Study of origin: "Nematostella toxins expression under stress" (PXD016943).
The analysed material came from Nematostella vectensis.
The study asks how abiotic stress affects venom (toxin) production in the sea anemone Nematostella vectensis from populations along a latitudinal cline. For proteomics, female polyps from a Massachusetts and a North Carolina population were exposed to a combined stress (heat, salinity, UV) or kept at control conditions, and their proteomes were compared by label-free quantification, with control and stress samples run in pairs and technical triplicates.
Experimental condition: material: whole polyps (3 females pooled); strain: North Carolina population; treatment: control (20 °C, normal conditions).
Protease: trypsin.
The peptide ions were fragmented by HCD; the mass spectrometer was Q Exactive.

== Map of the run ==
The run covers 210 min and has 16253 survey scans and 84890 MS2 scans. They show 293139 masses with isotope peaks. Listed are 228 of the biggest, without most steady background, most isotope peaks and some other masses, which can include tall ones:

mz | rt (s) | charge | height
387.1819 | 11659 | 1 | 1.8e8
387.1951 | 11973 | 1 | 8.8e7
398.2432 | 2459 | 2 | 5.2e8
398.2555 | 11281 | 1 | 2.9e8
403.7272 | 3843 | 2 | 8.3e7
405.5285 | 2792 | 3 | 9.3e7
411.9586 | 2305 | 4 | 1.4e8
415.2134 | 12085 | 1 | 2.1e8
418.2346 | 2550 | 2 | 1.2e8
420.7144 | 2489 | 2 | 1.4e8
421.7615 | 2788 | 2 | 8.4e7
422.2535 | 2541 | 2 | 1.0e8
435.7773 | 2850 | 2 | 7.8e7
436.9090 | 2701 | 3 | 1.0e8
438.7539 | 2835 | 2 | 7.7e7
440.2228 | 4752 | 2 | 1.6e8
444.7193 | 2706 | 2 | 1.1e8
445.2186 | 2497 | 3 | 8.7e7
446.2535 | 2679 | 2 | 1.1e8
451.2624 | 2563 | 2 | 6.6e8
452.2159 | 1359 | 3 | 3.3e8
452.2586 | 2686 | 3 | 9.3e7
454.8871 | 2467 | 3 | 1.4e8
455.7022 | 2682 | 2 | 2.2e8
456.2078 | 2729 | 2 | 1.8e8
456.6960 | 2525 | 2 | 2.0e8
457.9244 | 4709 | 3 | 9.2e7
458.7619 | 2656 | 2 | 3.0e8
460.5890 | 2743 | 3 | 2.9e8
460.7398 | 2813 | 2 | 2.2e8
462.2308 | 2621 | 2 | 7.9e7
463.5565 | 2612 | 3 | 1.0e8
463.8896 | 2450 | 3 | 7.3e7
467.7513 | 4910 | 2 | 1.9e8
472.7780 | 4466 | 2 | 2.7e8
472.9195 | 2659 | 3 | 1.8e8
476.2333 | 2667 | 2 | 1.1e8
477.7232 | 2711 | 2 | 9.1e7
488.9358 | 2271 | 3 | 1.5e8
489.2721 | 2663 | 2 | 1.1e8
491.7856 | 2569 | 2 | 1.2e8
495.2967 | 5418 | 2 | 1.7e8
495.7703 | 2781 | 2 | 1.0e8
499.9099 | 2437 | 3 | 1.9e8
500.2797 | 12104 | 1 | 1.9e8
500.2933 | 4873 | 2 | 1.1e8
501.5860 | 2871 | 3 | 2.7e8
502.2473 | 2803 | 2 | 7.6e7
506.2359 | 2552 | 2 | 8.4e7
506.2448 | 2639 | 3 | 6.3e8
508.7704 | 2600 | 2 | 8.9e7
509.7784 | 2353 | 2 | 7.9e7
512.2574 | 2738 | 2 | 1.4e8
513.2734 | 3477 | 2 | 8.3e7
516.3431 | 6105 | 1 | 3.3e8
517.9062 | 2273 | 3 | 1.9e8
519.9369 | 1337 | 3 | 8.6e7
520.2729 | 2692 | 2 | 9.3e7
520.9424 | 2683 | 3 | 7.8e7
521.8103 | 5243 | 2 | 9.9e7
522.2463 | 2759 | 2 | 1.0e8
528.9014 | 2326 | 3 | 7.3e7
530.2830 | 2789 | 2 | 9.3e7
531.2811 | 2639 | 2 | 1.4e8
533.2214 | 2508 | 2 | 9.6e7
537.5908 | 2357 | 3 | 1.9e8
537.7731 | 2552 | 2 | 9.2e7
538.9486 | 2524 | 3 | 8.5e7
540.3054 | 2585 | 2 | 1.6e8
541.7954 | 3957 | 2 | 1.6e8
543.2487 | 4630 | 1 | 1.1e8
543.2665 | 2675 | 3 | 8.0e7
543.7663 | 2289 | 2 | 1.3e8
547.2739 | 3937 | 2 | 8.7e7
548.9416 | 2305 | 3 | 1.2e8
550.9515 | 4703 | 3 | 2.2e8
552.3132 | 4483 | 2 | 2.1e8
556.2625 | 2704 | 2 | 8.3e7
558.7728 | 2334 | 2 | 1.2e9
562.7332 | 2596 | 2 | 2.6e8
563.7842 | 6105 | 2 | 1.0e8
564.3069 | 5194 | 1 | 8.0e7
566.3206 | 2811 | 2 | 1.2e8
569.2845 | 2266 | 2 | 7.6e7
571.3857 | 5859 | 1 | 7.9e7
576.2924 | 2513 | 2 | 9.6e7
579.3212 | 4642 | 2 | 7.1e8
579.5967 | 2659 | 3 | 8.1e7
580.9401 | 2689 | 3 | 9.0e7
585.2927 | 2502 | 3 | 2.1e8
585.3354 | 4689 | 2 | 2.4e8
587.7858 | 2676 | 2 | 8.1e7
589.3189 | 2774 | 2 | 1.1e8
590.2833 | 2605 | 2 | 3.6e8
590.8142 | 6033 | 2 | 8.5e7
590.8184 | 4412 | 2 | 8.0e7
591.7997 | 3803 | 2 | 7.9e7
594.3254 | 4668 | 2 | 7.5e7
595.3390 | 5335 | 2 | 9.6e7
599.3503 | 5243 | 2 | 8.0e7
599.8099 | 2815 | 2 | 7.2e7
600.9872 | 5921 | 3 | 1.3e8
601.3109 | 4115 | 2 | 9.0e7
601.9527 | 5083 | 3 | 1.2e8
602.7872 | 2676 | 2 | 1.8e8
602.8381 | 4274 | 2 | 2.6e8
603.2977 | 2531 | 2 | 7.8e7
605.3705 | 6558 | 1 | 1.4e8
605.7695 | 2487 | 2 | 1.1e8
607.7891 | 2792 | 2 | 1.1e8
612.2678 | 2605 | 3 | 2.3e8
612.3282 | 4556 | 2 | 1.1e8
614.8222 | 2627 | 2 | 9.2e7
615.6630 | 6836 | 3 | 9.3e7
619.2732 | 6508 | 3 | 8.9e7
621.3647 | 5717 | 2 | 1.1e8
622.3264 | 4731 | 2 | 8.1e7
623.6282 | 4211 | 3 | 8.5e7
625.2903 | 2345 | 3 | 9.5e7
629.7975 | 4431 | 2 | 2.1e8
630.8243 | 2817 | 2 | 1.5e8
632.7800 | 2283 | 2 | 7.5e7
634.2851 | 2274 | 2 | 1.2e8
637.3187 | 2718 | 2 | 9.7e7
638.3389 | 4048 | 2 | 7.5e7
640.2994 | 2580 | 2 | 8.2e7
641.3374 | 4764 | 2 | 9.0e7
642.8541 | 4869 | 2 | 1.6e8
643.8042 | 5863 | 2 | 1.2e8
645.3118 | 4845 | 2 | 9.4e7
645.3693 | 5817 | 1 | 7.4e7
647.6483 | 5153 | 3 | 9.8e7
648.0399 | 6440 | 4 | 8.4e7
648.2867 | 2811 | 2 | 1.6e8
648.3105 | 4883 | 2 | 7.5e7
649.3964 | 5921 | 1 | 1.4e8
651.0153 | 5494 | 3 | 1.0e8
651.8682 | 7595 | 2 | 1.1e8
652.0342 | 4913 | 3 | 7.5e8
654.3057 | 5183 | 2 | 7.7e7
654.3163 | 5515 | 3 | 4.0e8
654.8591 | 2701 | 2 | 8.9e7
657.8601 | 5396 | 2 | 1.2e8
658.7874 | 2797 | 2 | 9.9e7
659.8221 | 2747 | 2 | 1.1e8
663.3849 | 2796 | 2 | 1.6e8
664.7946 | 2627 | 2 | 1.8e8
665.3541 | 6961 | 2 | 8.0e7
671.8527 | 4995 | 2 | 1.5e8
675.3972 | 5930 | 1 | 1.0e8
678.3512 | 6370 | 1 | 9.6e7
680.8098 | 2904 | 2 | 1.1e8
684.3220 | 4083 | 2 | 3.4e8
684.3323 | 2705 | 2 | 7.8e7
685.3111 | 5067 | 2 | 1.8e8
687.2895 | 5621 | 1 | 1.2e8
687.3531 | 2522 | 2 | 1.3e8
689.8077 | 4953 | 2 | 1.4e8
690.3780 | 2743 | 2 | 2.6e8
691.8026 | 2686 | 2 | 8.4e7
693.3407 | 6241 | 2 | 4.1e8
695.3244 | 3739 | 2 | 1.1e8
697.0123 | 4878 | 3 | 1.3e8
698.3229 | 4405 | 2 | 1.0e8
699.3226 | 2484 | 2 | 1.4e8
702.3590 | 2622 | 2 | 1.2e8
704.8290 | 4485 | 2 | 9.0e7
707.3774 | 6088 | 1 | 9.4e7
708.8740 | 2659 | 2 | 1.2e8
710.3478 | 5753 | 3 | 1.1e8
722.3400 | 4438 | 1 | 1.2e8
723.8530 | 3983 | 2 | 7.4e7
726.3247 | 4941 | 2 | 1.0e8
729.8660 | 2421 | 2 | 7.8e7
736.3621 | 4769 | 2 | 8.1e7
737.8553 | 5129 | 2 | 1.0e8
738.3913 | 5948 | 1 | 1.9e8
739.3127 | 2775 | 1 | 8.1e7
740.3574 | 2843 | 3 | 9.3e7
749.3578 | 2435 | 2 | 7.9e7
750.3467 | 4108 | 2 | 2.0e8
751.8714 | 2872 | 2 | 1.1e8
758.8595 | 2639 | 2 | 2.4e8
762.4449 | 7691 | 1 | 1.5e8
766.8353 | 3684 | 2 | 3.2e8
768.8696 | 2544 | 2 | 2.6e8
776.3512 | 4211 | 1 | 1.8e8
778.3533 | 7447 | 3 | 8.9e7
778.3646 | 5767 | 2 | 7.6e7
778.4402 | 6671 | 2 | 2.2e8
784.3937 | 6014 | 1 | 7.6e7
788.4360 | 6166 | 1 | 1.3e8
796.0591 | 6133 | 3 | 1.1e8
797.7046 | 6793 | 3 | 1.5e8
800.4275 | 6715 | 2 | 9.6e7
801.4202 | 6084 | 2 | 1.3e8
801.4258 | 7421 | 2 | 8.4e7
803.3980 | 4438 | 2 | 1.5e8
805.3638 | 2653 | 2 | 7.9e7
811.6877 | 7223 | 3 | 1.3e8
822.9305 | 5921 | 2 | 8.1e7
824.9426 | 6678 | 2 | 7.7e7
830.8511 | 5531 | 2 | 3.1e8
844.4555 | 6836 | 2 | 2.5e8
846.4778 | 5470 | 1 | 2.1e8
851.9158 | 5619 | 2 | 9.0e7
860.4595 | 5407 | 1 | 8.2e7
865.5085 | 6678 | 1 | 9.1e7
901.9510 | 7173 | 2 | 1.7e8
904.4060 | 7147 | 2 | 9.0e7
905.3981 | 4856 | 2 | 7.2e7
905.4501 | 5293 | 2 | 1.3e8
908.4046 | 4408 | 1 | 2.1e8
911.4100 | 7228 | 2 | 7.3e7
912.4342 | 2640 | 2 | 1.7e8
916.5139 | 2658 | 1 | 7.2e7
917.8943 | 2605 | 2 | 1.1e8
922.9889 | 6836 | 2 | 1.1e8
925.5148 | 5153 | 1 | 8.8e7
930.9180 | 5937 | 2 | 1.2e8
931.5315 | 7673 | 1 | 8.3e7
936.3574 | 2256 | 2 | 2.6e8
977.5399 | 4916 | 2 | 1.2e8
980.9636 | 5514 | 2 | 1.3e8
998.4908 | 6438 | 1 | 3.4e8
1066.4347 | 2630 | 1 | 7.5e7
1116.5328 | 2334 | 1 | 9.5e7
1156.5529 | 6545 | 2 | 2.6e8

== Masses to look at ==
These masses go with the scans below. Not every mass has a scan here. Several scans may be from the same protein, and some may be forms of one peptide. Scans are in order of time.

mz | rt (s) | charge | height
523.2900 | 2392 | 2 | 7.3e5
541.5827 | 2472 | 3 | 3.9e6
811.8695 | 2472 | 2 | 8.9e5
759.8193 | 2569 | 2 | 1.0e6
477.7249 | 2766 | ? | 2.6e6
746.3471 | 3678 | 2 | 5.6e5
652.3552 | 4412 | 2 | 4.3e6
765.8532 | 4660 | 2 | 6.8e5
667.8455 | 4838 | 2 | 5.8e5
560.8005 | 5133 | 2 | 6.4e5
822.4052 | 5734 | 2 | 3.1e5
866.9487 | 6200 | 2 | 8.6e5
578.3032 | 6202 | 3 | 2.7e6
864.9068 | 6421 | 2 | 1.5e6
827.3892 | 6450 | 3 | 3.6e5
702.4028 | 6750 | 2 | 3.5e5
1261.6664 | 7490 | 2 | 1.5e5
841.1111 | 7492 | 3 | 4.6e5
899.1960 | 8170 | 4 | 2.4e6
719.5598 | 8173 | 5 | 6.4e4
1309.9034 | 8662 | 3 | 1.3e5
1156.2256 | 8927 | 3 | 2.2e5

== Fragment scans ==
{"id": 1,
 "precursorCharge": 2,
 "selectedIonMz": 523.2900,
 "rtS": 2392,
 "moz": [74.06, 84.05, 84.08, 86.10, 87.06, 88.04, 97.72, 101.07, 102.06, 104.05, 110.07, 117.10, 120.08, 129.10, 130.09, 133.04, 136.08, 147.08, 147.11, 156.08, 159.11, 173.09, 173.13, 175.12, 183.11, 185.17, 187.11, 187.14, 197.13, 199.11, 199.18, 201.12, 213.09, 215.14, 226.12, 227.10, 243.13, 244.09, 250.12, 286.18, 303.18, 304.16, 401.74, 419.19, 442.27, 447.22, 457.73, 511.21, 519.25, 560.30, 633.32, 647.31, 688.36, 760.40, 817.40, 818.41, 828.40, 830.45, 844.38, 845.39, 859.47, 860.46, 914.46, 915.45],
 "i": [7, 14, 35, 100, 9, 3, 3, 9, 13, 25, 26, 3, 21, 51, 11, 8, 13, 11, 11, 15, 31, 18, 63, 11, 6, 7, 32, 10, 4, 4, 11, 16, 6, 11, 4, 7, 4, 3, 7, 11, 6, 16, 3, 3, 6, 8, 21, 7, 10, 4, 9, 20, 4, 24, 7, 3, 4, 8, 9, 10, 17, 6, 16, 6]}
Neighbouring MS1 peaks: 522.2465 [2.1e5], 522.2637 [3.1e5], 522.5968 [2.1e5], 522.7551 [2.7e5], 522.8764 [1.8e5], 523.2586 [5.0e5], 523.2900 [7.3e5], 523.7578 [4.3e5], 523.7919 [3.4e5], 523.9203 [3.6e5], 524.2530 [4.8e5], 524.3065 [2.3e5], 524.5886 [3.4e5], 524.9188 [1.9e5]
Peak identities:
  84.05 imm. E-H2O
  86.10 imm. L/I
  101.07 imm. Q
  102.06 imm. E
  159.11 a2
  175.12 y1
  187.11 b2
  286.18 b3
  303.18 y3
  519.25 y5
  647.31 y6
  760.40 y7
  859.47 y8
Ranking:
1. SVVLQSEGAR | secure
Protein: Band 7 domain-containing protein (NEMVEDRAFT_v1g91851, A7RSJ6)

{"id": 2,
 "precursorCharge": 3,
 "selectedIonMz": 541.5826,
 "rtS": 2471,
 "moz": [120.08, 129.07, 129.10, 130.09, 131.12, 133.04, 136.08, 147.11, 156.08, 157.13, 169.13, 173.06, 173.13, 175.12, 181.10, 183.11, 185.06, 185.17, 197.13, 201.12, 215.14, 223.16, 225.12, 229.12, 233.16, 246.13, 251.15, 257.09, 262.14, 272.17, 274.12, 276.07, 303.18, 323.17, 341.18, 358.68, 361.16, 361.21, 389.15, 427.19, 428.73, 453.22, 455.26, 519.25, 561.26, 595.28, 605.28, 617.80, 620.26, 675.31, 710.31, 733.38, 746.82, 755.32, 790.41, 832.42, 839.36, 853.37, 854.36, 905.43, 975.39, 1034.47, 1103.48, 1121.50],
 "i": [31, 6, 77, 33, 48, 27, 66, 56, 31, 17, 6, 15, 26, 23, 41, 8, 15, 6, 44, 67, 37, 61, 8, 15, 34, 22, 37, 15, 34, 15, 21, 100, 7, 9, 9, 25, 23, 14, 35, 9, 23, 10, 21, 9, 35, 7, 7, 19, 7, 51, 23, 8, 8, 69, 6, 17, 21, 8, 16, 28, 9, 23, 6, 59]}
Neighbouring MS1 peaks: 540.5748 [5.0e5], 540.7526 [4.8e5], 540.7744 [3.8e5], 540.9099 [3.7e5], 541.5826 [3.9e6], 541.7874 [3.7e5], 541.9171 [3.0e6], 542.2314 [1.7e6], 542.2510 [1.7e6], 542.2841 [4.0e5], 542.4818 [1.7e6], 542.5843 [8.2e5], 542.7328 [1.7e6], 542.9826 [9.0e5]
Peak identities:
  129.10 y1-H2O
  130.09 y1-NH3
  133.04 imm. C(cam)
  147.11 y1
  246.13 a2
  262.14 y2
  274.12 b2
  358.68 y6-NH3 2+
  361.16 a3
  361.21 y3
  389.15 b3
  453.22 y8 2+
  561.26 y10 2+
  605.28 y5
  617.80 y11 2+
  675.31 y12 2+
  733.38 y6
  746.82 y13-NH3 2+
  755.32 y13 2+
  905.43 y8
  1034.47 y9
  1103.48 y10-H2O
  1121.50 y10
Ranking:
1. IC(+57.02)DISEGDKEDVDK | secure
Protein: Aldehyde dehydrogenase domain-containing protein (NEMVEDRAFT_v1g181421, A7RSB4)

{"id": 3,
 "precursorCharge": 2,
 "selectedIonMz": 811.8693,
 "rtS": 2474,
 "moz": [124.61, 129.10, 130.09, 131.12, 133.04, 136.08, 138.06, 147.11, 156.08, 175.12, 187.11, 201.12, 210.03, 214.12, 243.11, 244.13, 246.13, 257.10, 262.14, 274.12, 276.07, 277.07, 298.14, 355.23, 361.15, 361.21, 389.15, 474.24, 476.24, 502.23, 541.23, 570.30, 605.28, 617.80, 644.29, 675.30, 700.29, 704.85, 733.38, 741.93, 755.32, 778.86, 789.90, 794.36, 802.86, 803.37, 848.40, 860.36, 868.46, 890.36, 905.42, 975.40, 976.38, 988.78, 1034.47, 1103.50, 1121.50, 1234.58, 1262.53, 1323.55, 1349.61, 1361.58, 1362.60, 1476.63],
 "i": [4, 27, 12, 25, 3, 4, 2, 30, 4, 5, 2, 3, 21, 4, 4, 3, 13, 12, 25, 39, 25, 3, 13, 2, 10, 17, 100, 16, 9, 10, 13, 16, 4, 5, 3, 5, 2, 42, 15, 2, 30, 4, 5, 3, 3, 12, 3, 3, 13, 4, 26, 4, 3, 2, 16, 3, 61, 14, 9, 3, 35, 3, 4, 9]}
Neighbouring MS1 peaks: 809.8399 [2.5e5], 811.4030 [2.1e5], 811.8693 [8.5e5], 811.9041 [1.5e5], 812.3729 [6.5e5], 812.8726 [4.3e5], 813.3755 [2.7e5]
Same neutral mass as scan 2, at another charge and at about the same time. The peaks in common include scan 2's y5, y6, y8, y9, y10, y11 2+, y12 2+ and y13 2+.
Peak identities:
  129.10 y1-H2O
  130.09 y1-NH3
  133.04 imm. C(cam)
  147.11 y1
  201.12 internal IS
  244.13 y2-H2O
  246.13 a2
  262.14 y2
  274.12 b2
  276.07 internal C(+57.02)D
  361.15 a3
  361.21 y3
  389.15 b3
  474.24 a4
  476.24 y4
  502.23 b4
  605.28 y5
  617.80 y11 2+
  675.30 y12 2+
  700.29 b6-H2O
  733.38 y6
  755.32 y13 2+
  802.86 p-H2O 2+
  848.40 y7
  890.36 b8
  905.42 y8
  1034.47 y9
  1103.50 y10-H2O
  1121.50 y10
  1234.58 y11
  1262.53 b11
  1349.61 y12
  1476.63 b13
Ranking:
1. IC(+57.02)DISEGDKEDVDK | secure
Protein: Aldehyde dehydrogenase domain-containing protein (NEMVEDRAFT_v1g181421, A7RSB4)

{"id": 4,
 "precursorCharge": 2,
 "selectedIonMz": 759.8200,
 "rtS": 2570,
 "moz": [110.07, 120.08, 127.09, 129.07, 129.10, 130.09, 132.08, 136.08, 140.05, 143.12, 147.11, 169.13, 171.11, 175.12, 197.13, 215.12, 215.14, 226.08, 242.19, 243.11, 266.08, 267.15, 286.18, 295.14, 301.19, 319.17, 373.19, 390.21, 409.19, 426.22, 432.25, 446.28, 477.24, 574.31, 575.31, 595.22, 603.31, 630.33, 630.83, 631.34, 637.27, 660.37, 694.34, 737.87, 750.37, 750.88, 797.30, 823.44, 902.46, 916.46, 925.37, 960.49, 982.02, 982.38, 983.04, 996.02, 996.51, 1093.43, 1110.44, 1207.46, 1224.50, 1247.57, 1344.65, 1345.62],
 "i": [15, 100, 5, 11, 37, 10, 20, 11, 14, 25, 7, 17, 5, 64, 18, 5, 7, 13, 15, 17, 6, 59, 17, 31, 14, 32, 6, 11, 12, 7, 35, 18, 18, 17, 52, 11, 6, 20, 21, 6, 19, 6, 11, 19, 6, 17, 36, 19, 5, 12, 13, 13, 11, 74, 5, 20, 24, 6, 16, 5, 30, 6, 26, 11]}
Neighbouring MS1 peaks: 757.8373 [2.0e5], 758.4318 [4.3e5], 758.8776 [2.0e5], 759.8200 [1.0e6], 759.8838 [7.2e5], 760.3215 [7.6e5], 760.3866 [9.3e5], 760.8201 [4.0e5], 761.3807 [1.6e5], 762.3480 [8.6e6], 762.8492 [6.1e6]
Peak identities:
  120.08 imm. F
  129.07 internal AG
  175.12 y1
  215.12 internal NQ-CO
  243.11 internal NQ
  267.15 a2
  295.14 b2
  319.17 y3
  373.19 y4-NH3
  390.21 y4
  409.19 b3
  477.24 y5
  637.27 y6
  797.30 y7
  925.37 y8
  982.38 y9
  1093.43 y10-NH3
  1110.44 y10
  1207.46 y11-NH3
  1224.50 y11
Ranking:
1. FFNQGQC(+57.02)C(+57.02)SAGSR | secure
Protein: Aldehyde dehydrogenase domain-containing protein (NEMVEDRAFT_v1g181421, A7RSB4)

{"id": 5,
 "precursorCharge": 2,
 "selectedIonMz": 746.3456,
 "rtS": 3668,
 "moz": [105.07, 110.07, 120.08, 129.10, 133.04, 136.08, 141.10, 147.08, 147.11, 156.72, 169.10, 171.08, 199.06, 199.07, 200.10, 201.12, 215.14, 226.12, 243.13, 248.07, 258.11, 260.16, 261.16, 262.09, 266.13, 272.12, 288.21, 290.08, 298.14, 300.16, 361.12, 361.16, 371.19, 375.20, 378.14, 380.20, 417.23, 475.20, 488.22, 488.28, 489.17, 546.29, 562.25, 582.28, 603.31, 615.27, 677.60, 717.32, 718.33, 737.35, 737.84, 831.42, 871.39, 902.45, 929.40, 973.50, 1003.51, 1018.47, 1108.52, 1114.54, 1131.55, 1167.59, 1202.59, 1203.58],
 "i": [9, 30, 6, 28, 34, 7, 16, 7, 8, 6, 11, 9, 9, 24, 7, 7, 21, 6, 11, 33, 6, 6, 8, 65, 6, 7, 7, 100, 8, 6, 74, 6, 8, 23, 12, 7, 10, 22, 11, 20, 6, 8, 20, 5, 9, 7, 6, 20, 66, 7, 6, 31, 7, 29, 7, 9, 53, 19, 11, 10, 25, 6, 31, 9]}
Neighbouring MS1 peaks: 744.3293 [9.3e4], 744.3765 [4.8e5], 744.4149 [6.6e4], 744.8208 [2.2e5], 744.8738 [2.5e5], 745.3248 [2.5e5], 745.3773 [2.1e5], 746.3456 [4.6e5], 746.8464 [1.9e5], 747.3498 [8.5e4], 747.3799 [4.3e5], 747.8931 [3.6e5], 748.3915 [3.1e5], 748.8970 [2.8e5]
Peak identities:
  129.10 y1-H2O
  133.04 a1
  147.11 y1
  200.10 internal AQ
  261.16 y2
  262.09 a2
  290.08 b2
  361.12 b3
  375.20 y3
  488.28 y4
  489.17 b4
  603.31 y5
  718.33 y6
  831.42 y7
  902.45 y8
  1003.51 y9
  1114.54 y10-NH3
  1131.55 y10
  1202.59 y11
Ranking:
1. C(+57.02)EAQTAIDDLNNK | secure
Protein: RRM domain-containing protein (NEMVEDRAFT_v1g214798, A7SN30)

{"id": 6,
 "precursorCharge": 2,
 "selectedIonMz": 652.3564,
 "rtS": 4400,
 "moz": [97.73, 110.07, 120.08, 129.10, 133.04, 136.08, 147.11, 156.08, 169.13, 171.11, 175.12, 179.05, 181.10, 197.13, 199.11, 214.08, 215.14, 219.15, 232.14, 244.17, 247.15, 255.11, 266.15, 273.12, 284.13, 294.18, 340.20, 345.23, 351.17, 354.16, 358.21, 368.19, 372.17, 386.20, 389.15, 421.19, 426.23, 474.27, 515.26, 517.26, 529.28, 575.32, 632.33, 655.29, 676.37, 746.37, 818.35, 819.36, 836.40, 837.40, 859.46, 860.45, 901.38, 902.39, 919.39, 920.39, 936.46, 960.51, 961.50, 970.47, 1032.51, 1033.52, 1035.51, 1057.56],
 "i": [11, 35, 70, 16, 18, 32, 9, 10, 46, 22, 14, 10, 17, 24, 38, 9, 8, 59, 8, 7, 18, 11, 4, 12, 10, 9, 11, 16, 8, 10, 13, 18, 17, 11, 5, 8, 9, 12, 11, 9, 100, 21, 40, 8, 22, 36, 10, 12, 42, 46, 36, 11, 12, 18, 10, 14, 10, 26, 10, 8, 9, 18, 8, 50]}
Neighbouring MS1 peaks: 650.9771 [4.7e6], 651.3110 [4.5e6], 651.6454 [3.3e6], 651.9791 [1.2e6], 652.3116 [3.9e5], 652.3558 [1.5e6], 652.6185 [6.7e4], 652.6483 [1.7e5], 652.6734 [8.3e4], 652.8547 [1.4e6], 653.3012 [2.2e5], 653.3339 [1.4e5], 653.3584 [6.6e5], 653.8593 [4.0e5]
Peak identities:
  120.08 imm. F
  129.10 y1-H2O
  147.11 y1
  219.15 a2
  247.15 b2
  426.23 internal PTIN
  517.26 y5-H2O
  529.28 y10 2+
  632.33 y6
  746.37 y7
  859.46 y8
  960.51 y9
  1057.56 y10
Ranking:
1. VFPTINPTTGEK | secure
Protein: Aldehyde dehydrogenase domain-containing protein (NEMVEDRAFT_v1g181421, A7RSB4)

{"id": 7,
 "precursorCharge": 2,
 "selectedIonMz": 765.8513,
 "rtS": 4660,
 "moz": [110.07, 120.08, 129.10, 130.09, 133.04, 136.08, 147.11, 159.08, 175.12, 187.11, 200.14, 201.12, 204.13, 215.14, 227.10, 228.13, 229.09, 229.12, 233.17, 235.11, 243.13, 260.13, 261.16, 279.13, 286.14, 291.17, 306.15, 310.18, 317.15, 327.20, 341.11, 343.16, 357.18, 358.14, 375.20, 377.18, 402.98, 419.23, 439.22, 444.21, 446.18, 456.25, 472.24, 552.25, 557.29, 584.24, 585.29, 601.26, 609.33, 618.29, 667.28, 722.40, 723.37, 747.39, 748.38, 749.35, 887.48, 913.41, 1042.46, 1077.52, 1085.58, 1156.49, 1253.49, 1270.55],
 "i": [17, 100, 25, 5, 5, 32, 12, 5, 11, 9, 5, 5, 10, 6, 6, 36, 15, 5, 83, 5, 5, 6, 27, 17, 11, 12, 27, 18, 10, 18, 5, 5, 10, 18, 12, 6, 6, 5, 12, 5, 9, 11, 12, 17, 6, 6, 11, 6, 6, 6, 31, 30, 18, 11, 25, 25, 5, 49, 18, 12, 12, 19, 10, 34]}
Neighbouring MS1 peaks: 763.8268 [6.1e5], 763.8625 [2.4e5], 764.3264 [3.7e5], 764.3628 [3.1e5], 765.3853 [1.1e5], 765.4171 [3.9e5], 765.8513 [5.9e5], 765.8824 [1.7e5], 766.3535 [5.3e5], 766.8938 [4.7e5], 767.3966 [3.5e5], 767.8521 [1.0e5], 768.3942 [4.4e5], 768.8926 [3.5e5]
Peak identities:
  120.08 imm. F
  129.10 y1-H2O
  130.09 y1-NH3
  133.04 imm. C(cam)
  147.11 y1
  187.11 y2-NH3
  200.14 internal IN-CO
  204.13 y2
  228.13 internal IN
  229.09 internal NN
  233.17 a2
  261.16 b2
  291.17 y3
  358.14 internal NNE
  375.20 b3
  552.25 y5
  601.26 b5-NH3
  618.29 b5
  667.28 y6
  913.41 y8
  1042.46 y9
  1156.49 y10
  1270.55 y11
Ranking:
1. FINNEFVDC(+57.02)TSGK | secure
Protein: Aldehyde dehydrogenase domain-containing protein (NEMVEDRAFT_v1g181421, A7RSB4)

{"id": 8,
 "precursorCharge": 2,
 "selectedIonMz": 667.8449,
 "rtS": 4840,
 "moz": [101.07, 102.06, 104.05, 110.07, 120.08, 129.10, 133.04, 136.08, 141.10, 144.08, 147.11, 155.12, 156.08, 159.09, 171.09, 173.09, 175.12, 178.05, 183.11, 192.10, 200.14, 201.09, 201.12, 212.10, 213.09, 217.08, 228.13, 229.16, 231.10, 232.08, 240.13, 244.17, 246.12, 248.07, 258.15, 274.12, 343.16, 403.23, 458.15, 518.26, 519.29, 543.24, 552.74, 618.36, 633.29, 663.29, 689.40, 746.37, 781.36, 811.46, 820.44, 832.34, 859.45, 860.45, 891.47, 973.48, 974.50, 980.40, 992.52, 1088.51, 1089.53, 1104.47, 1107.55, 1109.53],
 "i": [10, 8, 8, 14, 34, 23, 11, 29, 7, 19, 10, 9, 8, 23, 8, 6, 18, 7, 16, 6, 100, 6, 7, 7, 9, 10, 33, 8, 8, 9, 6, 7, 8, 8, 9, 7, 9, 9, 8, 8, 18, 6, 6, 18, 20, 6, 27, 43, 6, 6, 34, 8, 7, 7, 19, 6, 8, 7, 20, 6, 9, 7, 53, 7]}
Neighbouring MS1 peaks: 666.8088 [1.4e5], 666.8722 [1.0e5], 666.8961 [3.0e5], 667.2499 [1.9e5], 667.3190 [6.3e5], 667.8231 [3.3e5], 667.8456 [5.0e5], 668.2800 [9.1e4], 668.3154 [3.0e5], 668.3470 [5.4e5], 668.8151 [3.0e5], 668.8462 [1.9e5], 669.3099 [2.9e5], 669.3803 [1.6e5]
Peak identities:
  104.05 imm. M
  173.09 internal TA
  175.12 y1
  200.14 a2
  217.08 internal DT
  228.13 b2
  240.13 internal AVS-H2O
  258.15 internal AVS
  343.16 b3
  519.29 y5
  618.36 y6
  689.40 y7
  820.44 y8
  891.47 y9
  974.50 y10-H2O
  992.52 y10
  1089.53 y11-H2O
  1107.55 y11
Ranking:
1. NIDTAMAVSSGLR | secure
Protein: a variant or close relative of Aldehyde dehydrogenase domain-containing protein (NEMVEDRAFT_v1g181421, A7RSB4)

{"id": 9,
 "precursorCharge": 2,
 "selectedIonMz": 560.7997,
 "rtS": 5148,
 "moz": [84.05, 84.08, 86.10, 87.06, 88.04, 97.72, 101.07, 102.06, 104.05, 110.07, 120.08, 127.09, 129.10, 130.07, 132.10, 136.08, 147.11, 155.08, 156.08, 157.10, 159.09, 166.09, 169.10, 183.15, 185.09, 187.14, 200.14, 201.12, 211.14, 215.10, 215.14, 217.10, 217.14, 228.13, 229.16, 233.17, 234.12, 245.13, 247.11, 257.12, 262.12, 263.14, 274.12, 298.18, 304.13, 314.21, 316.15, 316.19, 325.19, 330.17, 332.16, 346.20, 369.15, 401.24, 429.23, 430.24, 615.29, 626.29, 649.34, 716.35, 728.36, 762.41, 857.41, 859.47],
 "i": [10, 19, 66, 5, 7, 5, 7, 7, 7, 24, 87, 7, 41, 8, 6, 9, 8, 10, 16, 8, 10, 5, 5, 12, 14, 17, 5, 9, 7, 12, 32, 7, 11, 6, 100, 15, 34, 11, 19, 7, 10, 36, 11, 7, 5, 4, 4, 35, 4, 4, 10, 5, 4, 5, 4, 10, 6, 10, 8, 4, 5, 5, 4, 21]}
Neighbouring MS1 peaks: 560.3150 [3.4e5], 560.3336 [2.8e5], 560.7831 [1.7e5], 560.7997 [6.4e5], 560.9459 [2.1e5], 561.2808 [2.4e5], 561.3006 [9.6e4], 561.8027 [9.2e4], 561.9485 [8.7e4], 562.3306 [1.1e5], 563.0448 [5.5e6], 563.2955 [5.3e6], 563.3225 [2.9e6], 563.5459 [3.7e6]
Peak identities:
  84.08 imm. K-NH3
  86.10 imm. L/I
  87.06 a1
  104.05 imm. M
  120.08 imm. F
  129.10 y1-H2O
  147.11 y1
  183.15 internal PL-CO
  200.14 internal LN-CO
  211.14 internal PL
  228.13 internal LN
  229.16 y2-NH3
  234.12 a2
  262.12 b2
  316.19 y3-NH3
  325.19 internal PLN
  430.24 y8 2+
  649.34 y6
  762.41 y7
  859.47 y8
Ranking:
1. NFPLNMASVK | uncertain
Protein: Aldehyde dehydrogenase domain-containing protein (NEMVEDRAFT_v1g181421, A7RSB4), if the peptide is right

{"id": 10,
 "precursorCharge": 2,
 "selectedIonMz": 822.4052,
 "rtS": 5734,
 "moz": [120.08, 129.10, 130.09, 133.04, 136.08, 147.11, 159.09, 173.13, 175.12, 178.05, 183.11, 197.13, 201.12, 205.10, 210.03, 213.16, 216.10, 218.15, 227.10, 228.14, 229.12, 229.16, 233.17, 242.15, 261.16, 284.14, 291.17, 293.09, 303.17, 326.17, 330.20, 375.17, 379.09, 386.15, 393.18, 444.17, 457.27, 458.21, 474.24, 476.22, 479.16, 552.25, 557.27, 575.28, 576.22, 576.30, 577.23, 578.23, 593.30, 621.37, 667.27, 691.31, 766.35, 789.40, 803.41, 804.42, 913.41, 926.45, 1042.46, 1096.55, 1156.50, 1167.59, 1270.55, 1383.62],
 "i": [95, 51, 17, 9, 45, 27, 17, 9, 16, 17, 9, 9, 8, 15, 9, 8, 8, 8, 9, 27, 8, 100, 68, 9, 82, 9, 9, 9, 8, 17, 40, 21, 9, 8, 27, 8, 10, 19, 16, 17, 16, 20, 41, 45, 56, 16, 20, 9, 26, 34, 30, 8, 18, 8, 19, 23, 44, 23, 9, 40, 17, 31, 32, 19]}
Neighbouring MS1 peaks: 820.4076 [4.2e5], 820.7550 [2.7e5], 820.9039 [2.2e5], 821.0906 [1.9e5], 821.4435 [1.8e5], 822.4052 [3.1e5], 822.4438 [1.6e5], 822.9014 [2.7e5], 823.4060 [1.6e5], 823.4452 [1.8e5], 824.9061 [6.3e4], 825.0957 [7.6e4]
Compared with scan 7, this peptide measures about 113.11 Da heavier. Recurring here: that scan's y1, y3, y5, y6, y8, y9, y10 and y11.
Peak identities:
  120.08 imm. F
  129.10 y1-H2O
  130.09 y1-NH3
  133.04 imm. C(cam)
  147.11 y1
  233.17 a2
  261.16 b2
  291.17 y3
  375.17 y7-NH3 2+
  552.25 y5
  667.27 y6
  766.35 y7
  913.41 y8
  1042.46 y9
  1156.50 y10
  1270.55 y11
  1383.62 y12
Ranking:
1. LFINNEFVDC(+57.02)TSGK | probable
Protein: Aldehyde dehydrogenase domain-containing protein (NEMVEDRAFT_v1g181421, A7RSB4)

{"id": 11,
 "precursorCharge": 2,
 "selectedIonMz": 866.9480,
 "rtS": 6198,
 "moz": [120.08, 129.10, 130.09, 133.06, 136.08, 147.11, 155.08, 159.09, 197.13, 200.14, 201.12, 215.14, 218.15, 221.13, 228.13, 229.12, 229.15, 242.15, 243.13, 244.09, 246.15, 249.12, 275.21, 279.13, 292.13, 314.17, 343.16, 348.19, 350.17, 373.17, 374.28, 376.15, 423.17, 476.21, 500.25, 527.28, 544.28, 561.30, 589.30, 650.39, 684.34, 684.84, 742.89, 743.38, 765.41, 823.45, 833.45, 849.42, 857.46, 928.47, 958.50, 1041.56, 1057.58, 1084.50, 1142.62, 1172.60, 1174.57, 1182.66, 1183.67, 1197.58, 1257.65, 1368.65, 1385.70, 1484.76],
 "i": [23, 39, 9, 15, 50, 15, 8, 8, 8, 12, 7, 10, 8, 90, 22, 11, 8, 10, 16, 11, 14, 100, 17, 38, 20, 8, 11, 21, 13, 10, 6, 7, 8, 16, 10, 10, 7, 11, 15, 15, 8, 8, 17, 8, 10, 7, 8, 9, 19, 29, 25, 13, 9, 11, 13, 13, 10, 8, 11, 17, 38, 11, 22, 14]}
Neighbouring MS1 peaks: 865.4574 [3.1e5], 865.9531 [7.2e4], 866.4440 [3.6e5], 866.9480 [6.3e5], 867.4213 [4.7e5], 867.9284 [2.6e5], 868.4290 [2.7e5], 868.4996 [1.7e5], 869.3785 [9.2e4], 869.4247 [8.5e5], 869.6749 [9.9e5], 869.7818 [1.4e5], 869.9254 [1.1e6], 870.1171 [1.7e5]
Peak identities:
  120.08 imm. F
  129.10 y1-H2O
  130.09 y1-NH3
  136.08 imm. Y
  147.11 y1
  197.13 internal TI-H2O
  200.14 internal VQ-CO
  215.14 internal TI
  221.13 a2
  228.13 internal VQ
  244.09 internal QD
  249.12 b2
  275.21 y2
  343.16 internal VQD
  348.19 b3
  374.28 y3
  650.39 y5
  684.34 y11-H2O 2+
  684.84 y11-NH3 2+
  742.89 y12 2+
  765.41 y6
  928.47 y7
  1041.56 y8
  1142.62 y9
  1257.65 y10
  1368.65 y11-NH3
  1385.70 y11
  1484.76 y12
Ranking:
1. TFVQDTIYDEFVKK | secure
Protein: Aldehyde dehydrogenase domain-containing protein (NEMVEDRAFT_v1g181421, A7RSB4)

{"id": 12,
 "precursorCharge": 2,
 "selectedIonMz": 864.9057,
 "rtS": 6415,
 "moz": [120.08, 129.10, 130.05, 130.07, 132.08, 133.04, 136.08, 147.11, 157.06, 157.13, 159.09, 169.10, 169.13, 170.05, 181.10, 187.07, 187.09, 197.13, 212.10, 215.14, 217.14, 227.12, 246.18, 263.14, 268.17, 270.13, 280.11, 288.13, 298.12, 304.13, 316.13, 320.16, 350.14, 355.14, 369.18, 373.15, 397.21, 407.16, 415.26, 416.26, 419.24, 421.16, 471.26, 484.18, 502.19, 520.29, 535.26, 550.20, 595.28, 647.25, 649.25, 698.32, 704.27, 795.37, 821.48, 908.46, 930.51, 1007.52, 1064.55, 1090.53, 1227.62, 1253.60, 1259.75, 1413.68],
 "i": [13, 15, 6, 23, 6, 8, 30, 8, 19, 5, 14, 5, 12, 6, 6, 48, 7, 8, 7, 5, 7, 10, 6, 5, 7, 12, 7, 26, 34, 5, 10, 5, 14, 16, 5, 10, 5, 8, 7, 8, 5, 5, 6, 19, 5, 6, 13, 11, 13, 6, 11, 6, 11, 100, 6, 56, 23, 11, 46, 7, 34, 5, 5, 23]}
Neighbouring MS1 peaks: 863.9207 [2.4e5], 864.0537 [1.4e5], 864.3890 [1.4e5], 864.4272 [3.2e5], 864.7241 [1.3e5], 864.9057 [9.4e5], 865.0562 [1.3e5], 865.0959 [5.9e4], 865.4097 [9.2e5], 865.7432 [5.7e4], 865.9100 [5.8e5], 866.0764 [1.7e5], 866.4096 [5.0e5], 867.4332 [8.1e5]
Peak identities:
  129.10 y1-H2O
  133.04 imm. C(cam)
  136.08 imm. Y
  147.11 y1
  159.09 imm. W
  187.07 internal GE
  246.18 y2
  288.13 a2
  298.12 b2-H2O
  316.13 b2
  320.16 internal YGV
  350.14 internal GEY
  355.14 b3-H2O
  373.15 b3
  407.16 internal GEYG
  421.16 internal PYC(+57.02)
  484.18 b4-H2O
  502.19 b4
  535.26 y4
  550.20 internal PYC(+57.02)E
  647.25 b5-H2O
  698.32 y5
  704.27 b6-H2O
  795.37 y6
  908.46 y7
  1007.52 y8
  1064.55 y9
  1227.62 y10
  1413.68 y12
Ranking:
1. EWGEYGVLPYC(+57.02)EVK | secure
Protein: Aldehyde dehydrogenase domain-containing protein (NEMVEDRAFT_v1g181421, A7RSB4)

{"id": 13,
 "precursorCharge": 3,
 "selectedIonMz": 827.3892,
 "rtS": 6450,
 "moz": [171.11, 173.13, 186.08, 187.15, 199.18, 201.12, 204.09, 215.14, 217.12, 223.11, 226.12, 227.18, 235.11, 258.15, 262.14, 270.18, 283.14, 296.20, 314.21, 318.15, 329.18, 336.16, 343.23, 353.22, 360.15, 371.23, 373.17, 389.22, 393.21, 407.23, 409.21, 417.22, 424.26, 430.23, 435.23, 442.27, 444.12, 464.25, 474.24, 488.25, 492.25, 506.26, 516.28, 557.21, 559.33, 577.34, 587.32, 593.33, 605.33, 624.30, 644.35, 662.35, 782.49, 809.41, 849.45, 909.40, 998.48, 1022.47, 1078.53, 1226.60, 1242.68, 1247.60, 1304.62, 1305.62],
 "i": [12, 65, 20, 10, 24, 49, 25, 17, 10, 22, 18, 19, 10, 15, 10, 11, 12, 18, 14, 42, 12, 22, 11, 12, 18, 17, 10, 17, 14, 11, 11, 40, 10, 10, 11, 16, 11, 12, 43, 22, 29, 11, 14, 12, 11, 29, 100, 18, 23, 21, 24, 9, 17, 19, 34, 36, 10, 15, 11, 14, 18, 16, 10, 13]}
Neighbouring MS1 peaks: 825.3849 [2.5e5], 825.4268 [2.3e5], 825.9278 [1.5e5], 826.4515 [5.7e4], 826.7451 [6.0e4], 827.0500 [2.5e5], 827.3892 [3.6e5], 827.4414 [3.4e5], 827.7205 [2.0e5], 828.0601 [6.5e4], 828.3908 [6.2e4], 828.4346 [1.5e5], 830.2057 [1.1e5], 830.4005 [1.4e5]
Peak identities:
  173.13 a2
  201.12 b2
  258.15 b3
  262.14 y2
  283.14 internal QGP
  360.15 internal DPF
  373.17 b4
  409.21 y3
  624.30 y10 2+
  909.40 y7
  1022.47 y8
  1247.60 y10
  1304.62 y11
  1305.62 y11 13C
Ranking:
1. TVGDPFDSVEQGPQIDQEQFDK via the M+1 peak | probable
Protein: Aldehyde dehydrogenase domain-containing protein (NEMVEDRAFT_v1g181421, A7RSB4)

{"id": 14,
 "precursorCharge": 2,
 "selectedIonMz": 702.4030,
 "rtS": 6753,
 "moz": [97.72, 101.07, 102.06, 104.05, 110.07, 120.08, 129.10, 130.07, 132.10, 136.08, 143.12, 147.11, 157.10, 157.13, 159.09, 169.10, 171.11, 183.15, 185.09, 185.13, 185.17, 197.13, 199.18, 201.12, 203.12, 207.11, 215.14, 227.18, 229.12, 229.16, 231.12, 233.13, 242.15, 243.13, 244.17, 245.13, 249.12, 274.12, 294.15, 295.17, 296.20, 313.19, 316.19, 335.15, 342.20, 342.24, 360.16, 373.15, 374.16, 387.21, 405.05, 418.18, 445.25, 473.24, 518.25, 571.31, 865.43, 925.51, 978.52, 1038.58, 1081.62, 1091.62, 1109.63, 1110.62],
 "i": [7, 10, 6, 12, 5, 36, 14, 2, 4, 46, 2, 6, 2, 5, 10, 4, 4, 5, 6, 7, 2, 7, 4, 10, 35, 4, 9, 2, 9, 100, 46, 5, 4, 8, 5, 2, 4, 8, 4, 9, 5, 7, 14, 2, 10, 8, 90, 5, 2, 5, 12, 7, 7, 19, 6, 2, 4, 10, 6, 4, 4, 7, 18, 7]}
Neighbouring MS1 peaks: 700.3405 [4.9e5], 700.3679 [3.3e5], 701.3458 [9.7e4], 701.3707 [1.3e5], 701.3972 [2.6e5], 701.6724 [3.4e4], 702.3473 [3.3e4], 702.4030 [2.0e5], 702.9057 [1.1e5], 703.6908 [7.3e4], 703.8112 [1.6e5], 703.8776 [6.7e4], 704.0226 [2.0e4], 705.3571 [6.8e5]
Peak identities:
  101.07 imm. Q
  132.10 y1
  136.08 imm. Y
  157.13 a2
  185.13 b2
  295.17 y2
  313.19 b3
  865.43 y7
  925.51 b8
  978.52 y8
  1038.58 b9
  1091.62 y9
  1109.63 b10
Ranking:
1. LAQLIDRDIAYL | favoured
Protein: Aldehyde dehydrogenase domain-containing protein (NEMVEDRAFT_v1g181421, A7RSB4), if the peptide is right

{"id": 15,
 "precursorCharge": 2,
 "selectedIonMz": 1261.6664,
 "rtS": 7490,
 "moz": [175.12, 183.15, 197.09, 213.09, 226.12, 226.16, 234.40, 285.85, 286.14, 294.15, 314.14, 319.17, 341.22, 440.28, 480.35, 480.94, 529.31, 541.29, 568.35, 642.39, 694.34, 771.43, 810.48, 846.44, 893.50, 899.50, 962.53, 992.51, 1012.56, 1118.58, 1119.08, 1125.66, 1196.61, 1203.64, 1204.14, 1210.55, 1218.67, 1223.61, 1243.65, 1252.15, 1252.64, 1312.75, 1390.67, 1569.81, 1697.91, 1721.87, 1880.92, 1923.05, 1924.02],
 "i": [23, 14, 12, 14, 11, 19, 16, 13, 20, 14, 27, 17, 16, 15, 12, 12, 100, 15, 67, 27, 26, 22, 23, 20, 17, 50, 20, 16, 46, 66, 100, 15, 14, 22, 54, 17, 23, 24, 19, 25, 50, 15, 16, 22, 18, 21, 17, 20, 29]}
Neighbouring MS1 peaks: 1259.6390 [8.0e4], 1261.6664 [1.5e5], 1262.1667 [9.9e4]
Peak identities:
  175.12 y1
  213.09 internal PD
  226.16 internal PK
  286.14 b3
  314.14 internal PDT
  319.17 y3
  529.31 y5
  642.39 y6
  771.43 y7
  899.50 y8
  1012.56 y9
  1118.58 y19 2+
  1119.08 y19 2+ 13C
  1125.66 y10
  1203.64 y21 2+
  1204.14 y21 2+ 13C
  1210.55 b11
  1252.15 p-H2O 2+
  1252.64 p-NH3 2+
  1569.81 y13
  1697.91 y14
  1923.05 y16
Ranking:
1. DGLPDTPKQEEWLIQELPIGSR via the M+1 peak | secure
Protein: Xaa-Pro aminopeptidase 1 (NEMVEDRAFT_v1g173120, A7SQ75)

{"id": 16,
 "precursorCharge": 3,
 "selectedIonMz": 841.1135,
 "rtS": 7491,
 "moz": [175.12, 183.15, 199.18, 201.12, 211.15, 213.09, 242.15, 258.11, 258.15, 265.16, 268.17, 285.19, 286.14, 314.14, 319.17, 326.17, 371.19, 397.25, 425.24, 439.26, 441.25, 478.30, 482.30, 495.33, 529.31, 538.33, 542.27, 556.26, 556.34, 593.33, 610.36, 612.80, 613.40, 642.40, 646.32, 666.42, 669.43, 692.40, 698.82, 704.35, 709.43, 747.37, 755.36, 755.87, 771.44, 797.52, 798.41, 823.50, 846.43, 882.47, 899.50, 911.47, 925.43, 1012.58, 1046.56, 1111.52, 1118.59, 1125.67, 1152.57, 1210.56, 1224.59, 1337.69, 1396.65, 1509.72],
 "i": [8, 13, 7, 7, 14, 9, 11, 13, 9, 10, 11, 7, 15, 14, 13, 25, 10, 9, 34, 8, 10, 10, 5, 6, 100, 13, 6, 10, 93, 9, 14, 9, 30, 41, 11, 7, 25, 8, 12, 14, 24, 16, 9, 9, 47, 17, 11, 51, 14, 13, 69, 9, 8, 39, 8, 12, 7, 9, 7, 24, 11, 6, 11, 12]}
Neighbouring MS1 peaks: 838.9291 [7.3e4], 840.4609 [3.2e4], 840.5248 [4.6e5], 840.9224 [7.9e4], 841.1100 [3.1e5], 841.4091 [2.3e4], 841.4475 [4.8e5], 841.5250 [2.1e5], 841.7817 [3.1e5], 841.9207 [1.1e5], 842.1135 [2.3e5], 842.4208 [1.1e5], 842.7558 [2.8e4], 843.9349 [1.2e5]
Peak identities:
  175.12 y1
  183.15 internal LP-CO
  211.15 internal LP
  213.09 internal PD
  242.15 internal IQ
  258.11 internal QE
  258.15 a3
  265.16 y5 2+
  268.17 internal GLP
  286.14 b3
  314.14 internal PDT
  319.17 y3
  326.17 internal LPD
  371.19 internal IQE
  441.25 y8-H2O 2+
  529.31 y5
  642.40 y6
  698.82 b12 2+
  771.44 y7
  882.47 y8-NH3
  899.50 y8
  1012.58 y9
  1118.59 y19 2+
  1125.67 y10
  1210.56 b11
  1396.65 b12
  1509.72 b13
Ranking:
1. DGLPDTPKQEEWLIQELPIGSR | probable
Protein: Xaa-Pro aminopeptidase 1 (NEMVEDRAFT_v1g173120, A7SQ75)

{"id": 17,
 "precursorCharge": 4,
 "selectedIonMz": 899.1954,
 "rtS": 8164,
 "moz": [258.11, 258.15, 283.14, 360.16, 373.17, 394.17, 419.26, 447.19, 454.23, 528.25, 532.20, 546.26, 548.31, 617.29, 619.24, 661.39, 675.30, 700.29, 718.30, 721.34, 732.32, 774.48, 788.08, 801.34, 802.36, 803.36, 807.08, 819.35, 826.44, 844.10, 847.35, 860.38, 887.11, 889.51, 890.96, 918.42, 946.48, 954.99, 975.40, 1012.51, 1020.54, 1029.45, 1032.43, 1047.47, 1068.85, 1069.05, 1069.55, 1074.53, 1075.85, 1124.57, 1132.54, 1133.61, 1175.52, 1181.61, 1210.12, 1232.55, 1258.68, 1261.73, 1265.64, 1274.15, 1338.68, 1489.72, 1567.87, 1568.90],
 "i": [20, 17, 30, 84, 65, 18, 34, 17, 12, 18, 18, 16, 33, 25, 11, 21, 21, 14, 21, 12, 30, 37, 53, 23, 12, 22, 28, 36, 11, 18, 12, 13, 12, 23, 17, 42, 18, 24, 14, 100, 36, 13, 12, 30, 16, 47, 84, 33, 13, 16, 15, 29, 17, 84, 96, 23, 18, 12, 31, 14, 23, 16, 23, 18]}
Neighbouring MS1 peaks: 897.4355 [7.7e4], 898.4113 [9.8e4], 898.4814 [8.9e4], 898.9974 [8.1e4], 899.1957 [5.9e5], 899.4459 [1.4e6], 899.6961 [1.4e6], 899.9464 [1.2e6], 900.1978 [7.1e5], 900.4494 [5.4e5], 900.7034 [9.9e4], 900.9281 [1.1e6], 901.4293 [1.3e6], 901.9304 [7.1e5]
Peak identities:
  258.11 internal EQ
  258.15 b3
  283.14 internal QGP
  360.16 internal DPF
  373.17 b4
  419.26 y4
  447.19 internal PFDS
  454.23 internal PQID
  546.26 internal PFDSV
  548.31 y5
  617.29 b6
  661.39 y6
  675.30 internal PFDSVE
  732.32 b7
  774.48 y7
  788.08 y20 3+
  801.34 b8-H2O
  807.08 y21 3+
  819.35 b8
  826.44 y14 2+
  889.51 y8
  890.96 y15 2+
  918.42 b9
  946.48 y16-NH3 2+
  954.99 y16 2+
  1012.51 y17 2+
  1020.54 y9
  1029.45 b10-H2O
  1047.47 b10
  1069.05 y18 2+
  1069.55 y18 2+ 13C
  1074.53 y28 3+
  1124.57 y19-NH3 2+
  1133.61 y10
  1175.52 b11
  1181.61 y20 2+
  1210.12 y21 2+
  1232.55 b12
  1261.73 y11
  1265.64 y22-NH3 2+
  1274.15 y22 2+
  1338.68 y23 2+
Ranking:
1. TVGDPFDSVEQGPQIDQEQFDKIMDLIESGKK | secure
Protein: Aldehyde dehydrogenase domain-containing protein (NEMVEDRAFT_v1g181421, A7RSB4)

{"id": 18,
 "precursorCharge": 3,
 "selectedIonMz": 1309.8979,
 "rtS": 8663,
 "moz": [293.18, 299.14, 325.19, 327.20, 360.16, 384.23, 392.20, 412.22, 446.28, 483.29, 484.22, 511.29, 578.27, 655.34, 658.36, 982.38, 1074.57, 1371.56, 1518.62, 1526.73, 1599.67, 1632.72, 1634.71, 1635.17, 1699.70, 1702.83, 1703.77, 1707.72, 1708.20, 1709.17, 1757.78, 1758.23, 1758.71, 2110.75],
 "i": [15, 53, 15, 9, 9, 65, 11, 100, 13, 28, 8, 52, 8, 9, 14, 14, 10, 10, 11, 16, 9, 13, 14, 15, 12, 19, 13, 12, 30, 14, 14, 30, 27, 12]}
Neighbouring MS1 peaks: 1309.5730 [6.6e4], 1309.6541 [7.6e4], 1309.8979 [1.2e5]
Peak identities:
  299.14 b3
  325.19 internal PNI
  327.20 internal NIV
  360.16 internal VEM
  384.23 a4
  412.22 b4
  483.29 a5
  511.29 b5
  658.36 b6
  982.38 y9
  1371.56 y12
  1518.62 y13
Ranking:
1. SPNIVFADSDMDYAVEMAHEALFFNQGQC(+57.02)C(+57.02)SAGSR via the M+3 peak | uncertain
Protein: Aldehyde dehydrogenase domain-containing protein (NEMVEDRAFT_v1g181421, A7RSB4), if the peptide is right

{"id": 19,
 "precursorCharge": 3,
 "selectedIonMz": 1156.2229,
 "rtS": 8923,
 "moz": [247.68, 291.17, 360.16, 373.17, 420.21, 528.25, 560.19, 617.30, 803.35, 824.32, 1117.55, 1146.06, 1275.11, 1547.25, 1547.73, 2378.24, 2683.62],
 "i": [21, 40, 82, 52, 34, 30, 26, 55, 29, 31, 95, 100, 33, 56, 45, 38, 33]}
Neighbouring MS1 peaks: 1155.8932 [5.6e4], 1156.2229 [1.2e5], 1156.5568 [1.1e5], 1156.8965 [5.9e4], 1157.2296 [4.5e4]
Peak identities:
  291.17 y3
  360.16 internal IMD
  373.17 b4
  420.21 y4
  617.30 b6
  1117.55 y19 2+
  1146.06 y20 2+
  1275.11 y22 2+
  1547.73 y27 2+
Ranking:
1. TVGDPFDSVEQ(+0.98)GPQIDQEQFDKIMDLIESGK | outside chance
2. TVGDPFDSVEQGPQIDQEQFDKIMDLIESGK via the M+1 peak | outside chance
The extra dalton could be deamidation or an isotope peak.
Protein: Aldehyde dehydrogenase domain-containing protein (NEMVEDRAFT_v1g181421, A7RSB4), if the peptide is right

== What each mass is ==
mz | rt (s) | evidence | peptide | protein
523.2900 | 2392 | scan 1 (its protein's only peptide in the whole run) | SVVLQSEGAR | Band 7 domain-containing protein (A7RSJ6) (rests on one peptide)
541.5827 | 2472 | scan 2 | IC(+57.02)DISEGDKEDVDK | Aldehyde dehydrogenase domain-containing protein (A7RSB4)
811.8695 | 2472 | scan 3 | IC(+57.02)DISEGDKEDVDK | Aldehyde dehydrogenase domain-containing protein (A7RSB4)
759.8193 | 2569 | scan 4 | FFNQGQC(+57.02)C(+57.02)SAGSR | Aldehyde dehydrogenase domain-containing protein (A7RSB4)
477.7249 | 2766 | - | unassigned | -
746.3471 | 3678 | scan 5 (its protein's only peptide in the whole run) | C(+57.02)EAQTAIDDLNNK | RRM domain-containing protein (A7SN30) (rests on one peptide)
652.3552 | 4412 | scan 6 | VFPTINPTTGEK | Aldehyde dehydrogenase domain-containing protein (A7RSB4)
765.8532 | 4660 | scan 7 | FINNEFVDC(+57.02)TSGK | Aldehyde dehydrogenase domain-containing protein (A7RSB4)
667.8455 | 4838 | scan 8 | NIDTAMAVSSGLR | a variant or close relative of Aldehyde dehydrogenase domain-containing protein (A7RSB4)
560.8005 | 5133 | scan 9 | NFPLNMASVK (only a guess) | Aldehyde dehydrogenase domain-containing protein (A7RSB4), if the peptide is right
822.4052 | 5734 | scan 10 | LFINNEFVDC(+57.02)TSGK | Aldehyde dehydrogenase domain-containing protein (A7RSB4)
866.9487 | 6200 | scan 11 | TFVQDTIYDEFVKK | Aldehyde dehydrogenase domain-containing protein (A7RSB4)
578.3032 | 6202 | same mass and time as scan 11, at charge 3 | TFVQDTIYDEFVKK | Aldehyde dehydrogenase domain-containing protein (A7RSB4)
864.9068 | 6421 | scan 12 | EWGEYGVLPYC(+57.02)EVK | Aldehyde dehydrogenase domain-containing protein (A7RSB4)
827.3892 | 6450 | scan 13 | TVGDPFDSVEQGPQIDQEQFDK via the M+1 peak | Aldehyde dehydrogenase domain-containing protein (A7RSB4)
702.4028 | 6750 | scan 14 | LAQLIDRDIAYL (uncertain) | Aldehyde dehydrogenase domain-containing protein (A7RSB4), if the peptide is right
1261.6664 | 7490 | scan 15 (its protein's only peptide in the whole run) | DGLPDTPKQEEWLIQELPIGSR via the M+1 peak | Xaa-Pro aminopeptidase 1 (A7SQ75) (rests on one peptide)
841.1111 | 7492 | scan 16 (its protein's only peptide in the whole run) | DGLPDTPKQEEWLIQELPIGSR | Xaa-Pro aminopeptidase 1 (A7SQ75) (rests on one peptide)
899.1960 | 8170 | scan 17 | TVGDPFDSVEQGPQIDQEQFDKIMDLIESGKK | Aldehyde dehydrogenase domain-containing protein (A7RSB4)
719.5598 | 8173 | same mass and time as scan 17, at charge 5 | TVGDPFDSVEQGPQIDQEQFDKIMDLIESGKK | Aldehyde dehydrogenase domain-containing protein (A7RSB4)
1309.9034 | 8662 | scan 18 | SPNIVFADSDMDYAVEMAHEALFFNQGQC(+57.02)C(+57.02)SAGSR via the M+3 peak (uncertain) | Aldehyde dehydrogenase domain-containing protein (A7RSB4), if the peptide is right
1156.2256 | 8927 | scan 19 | TVGDPFDSVEQ(+0.98)GPQIDQEQFDKIMDLIESGK (only a guess) | Aldehyde dehydrogenase domain-containing protein (A7RSB4), if the peptide is right

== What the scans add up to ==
- Scans 2, 3, 4, 6, 7, 8, 10, 11, 12, 13 and 17: 10 peptides of Aldehyde dehydrogenase domain-containing protein (NEMVEDRAFT_v1g181421, A7RSB4) or of its close relatives. Scans 9, 14, 18 and 19 may belong here too.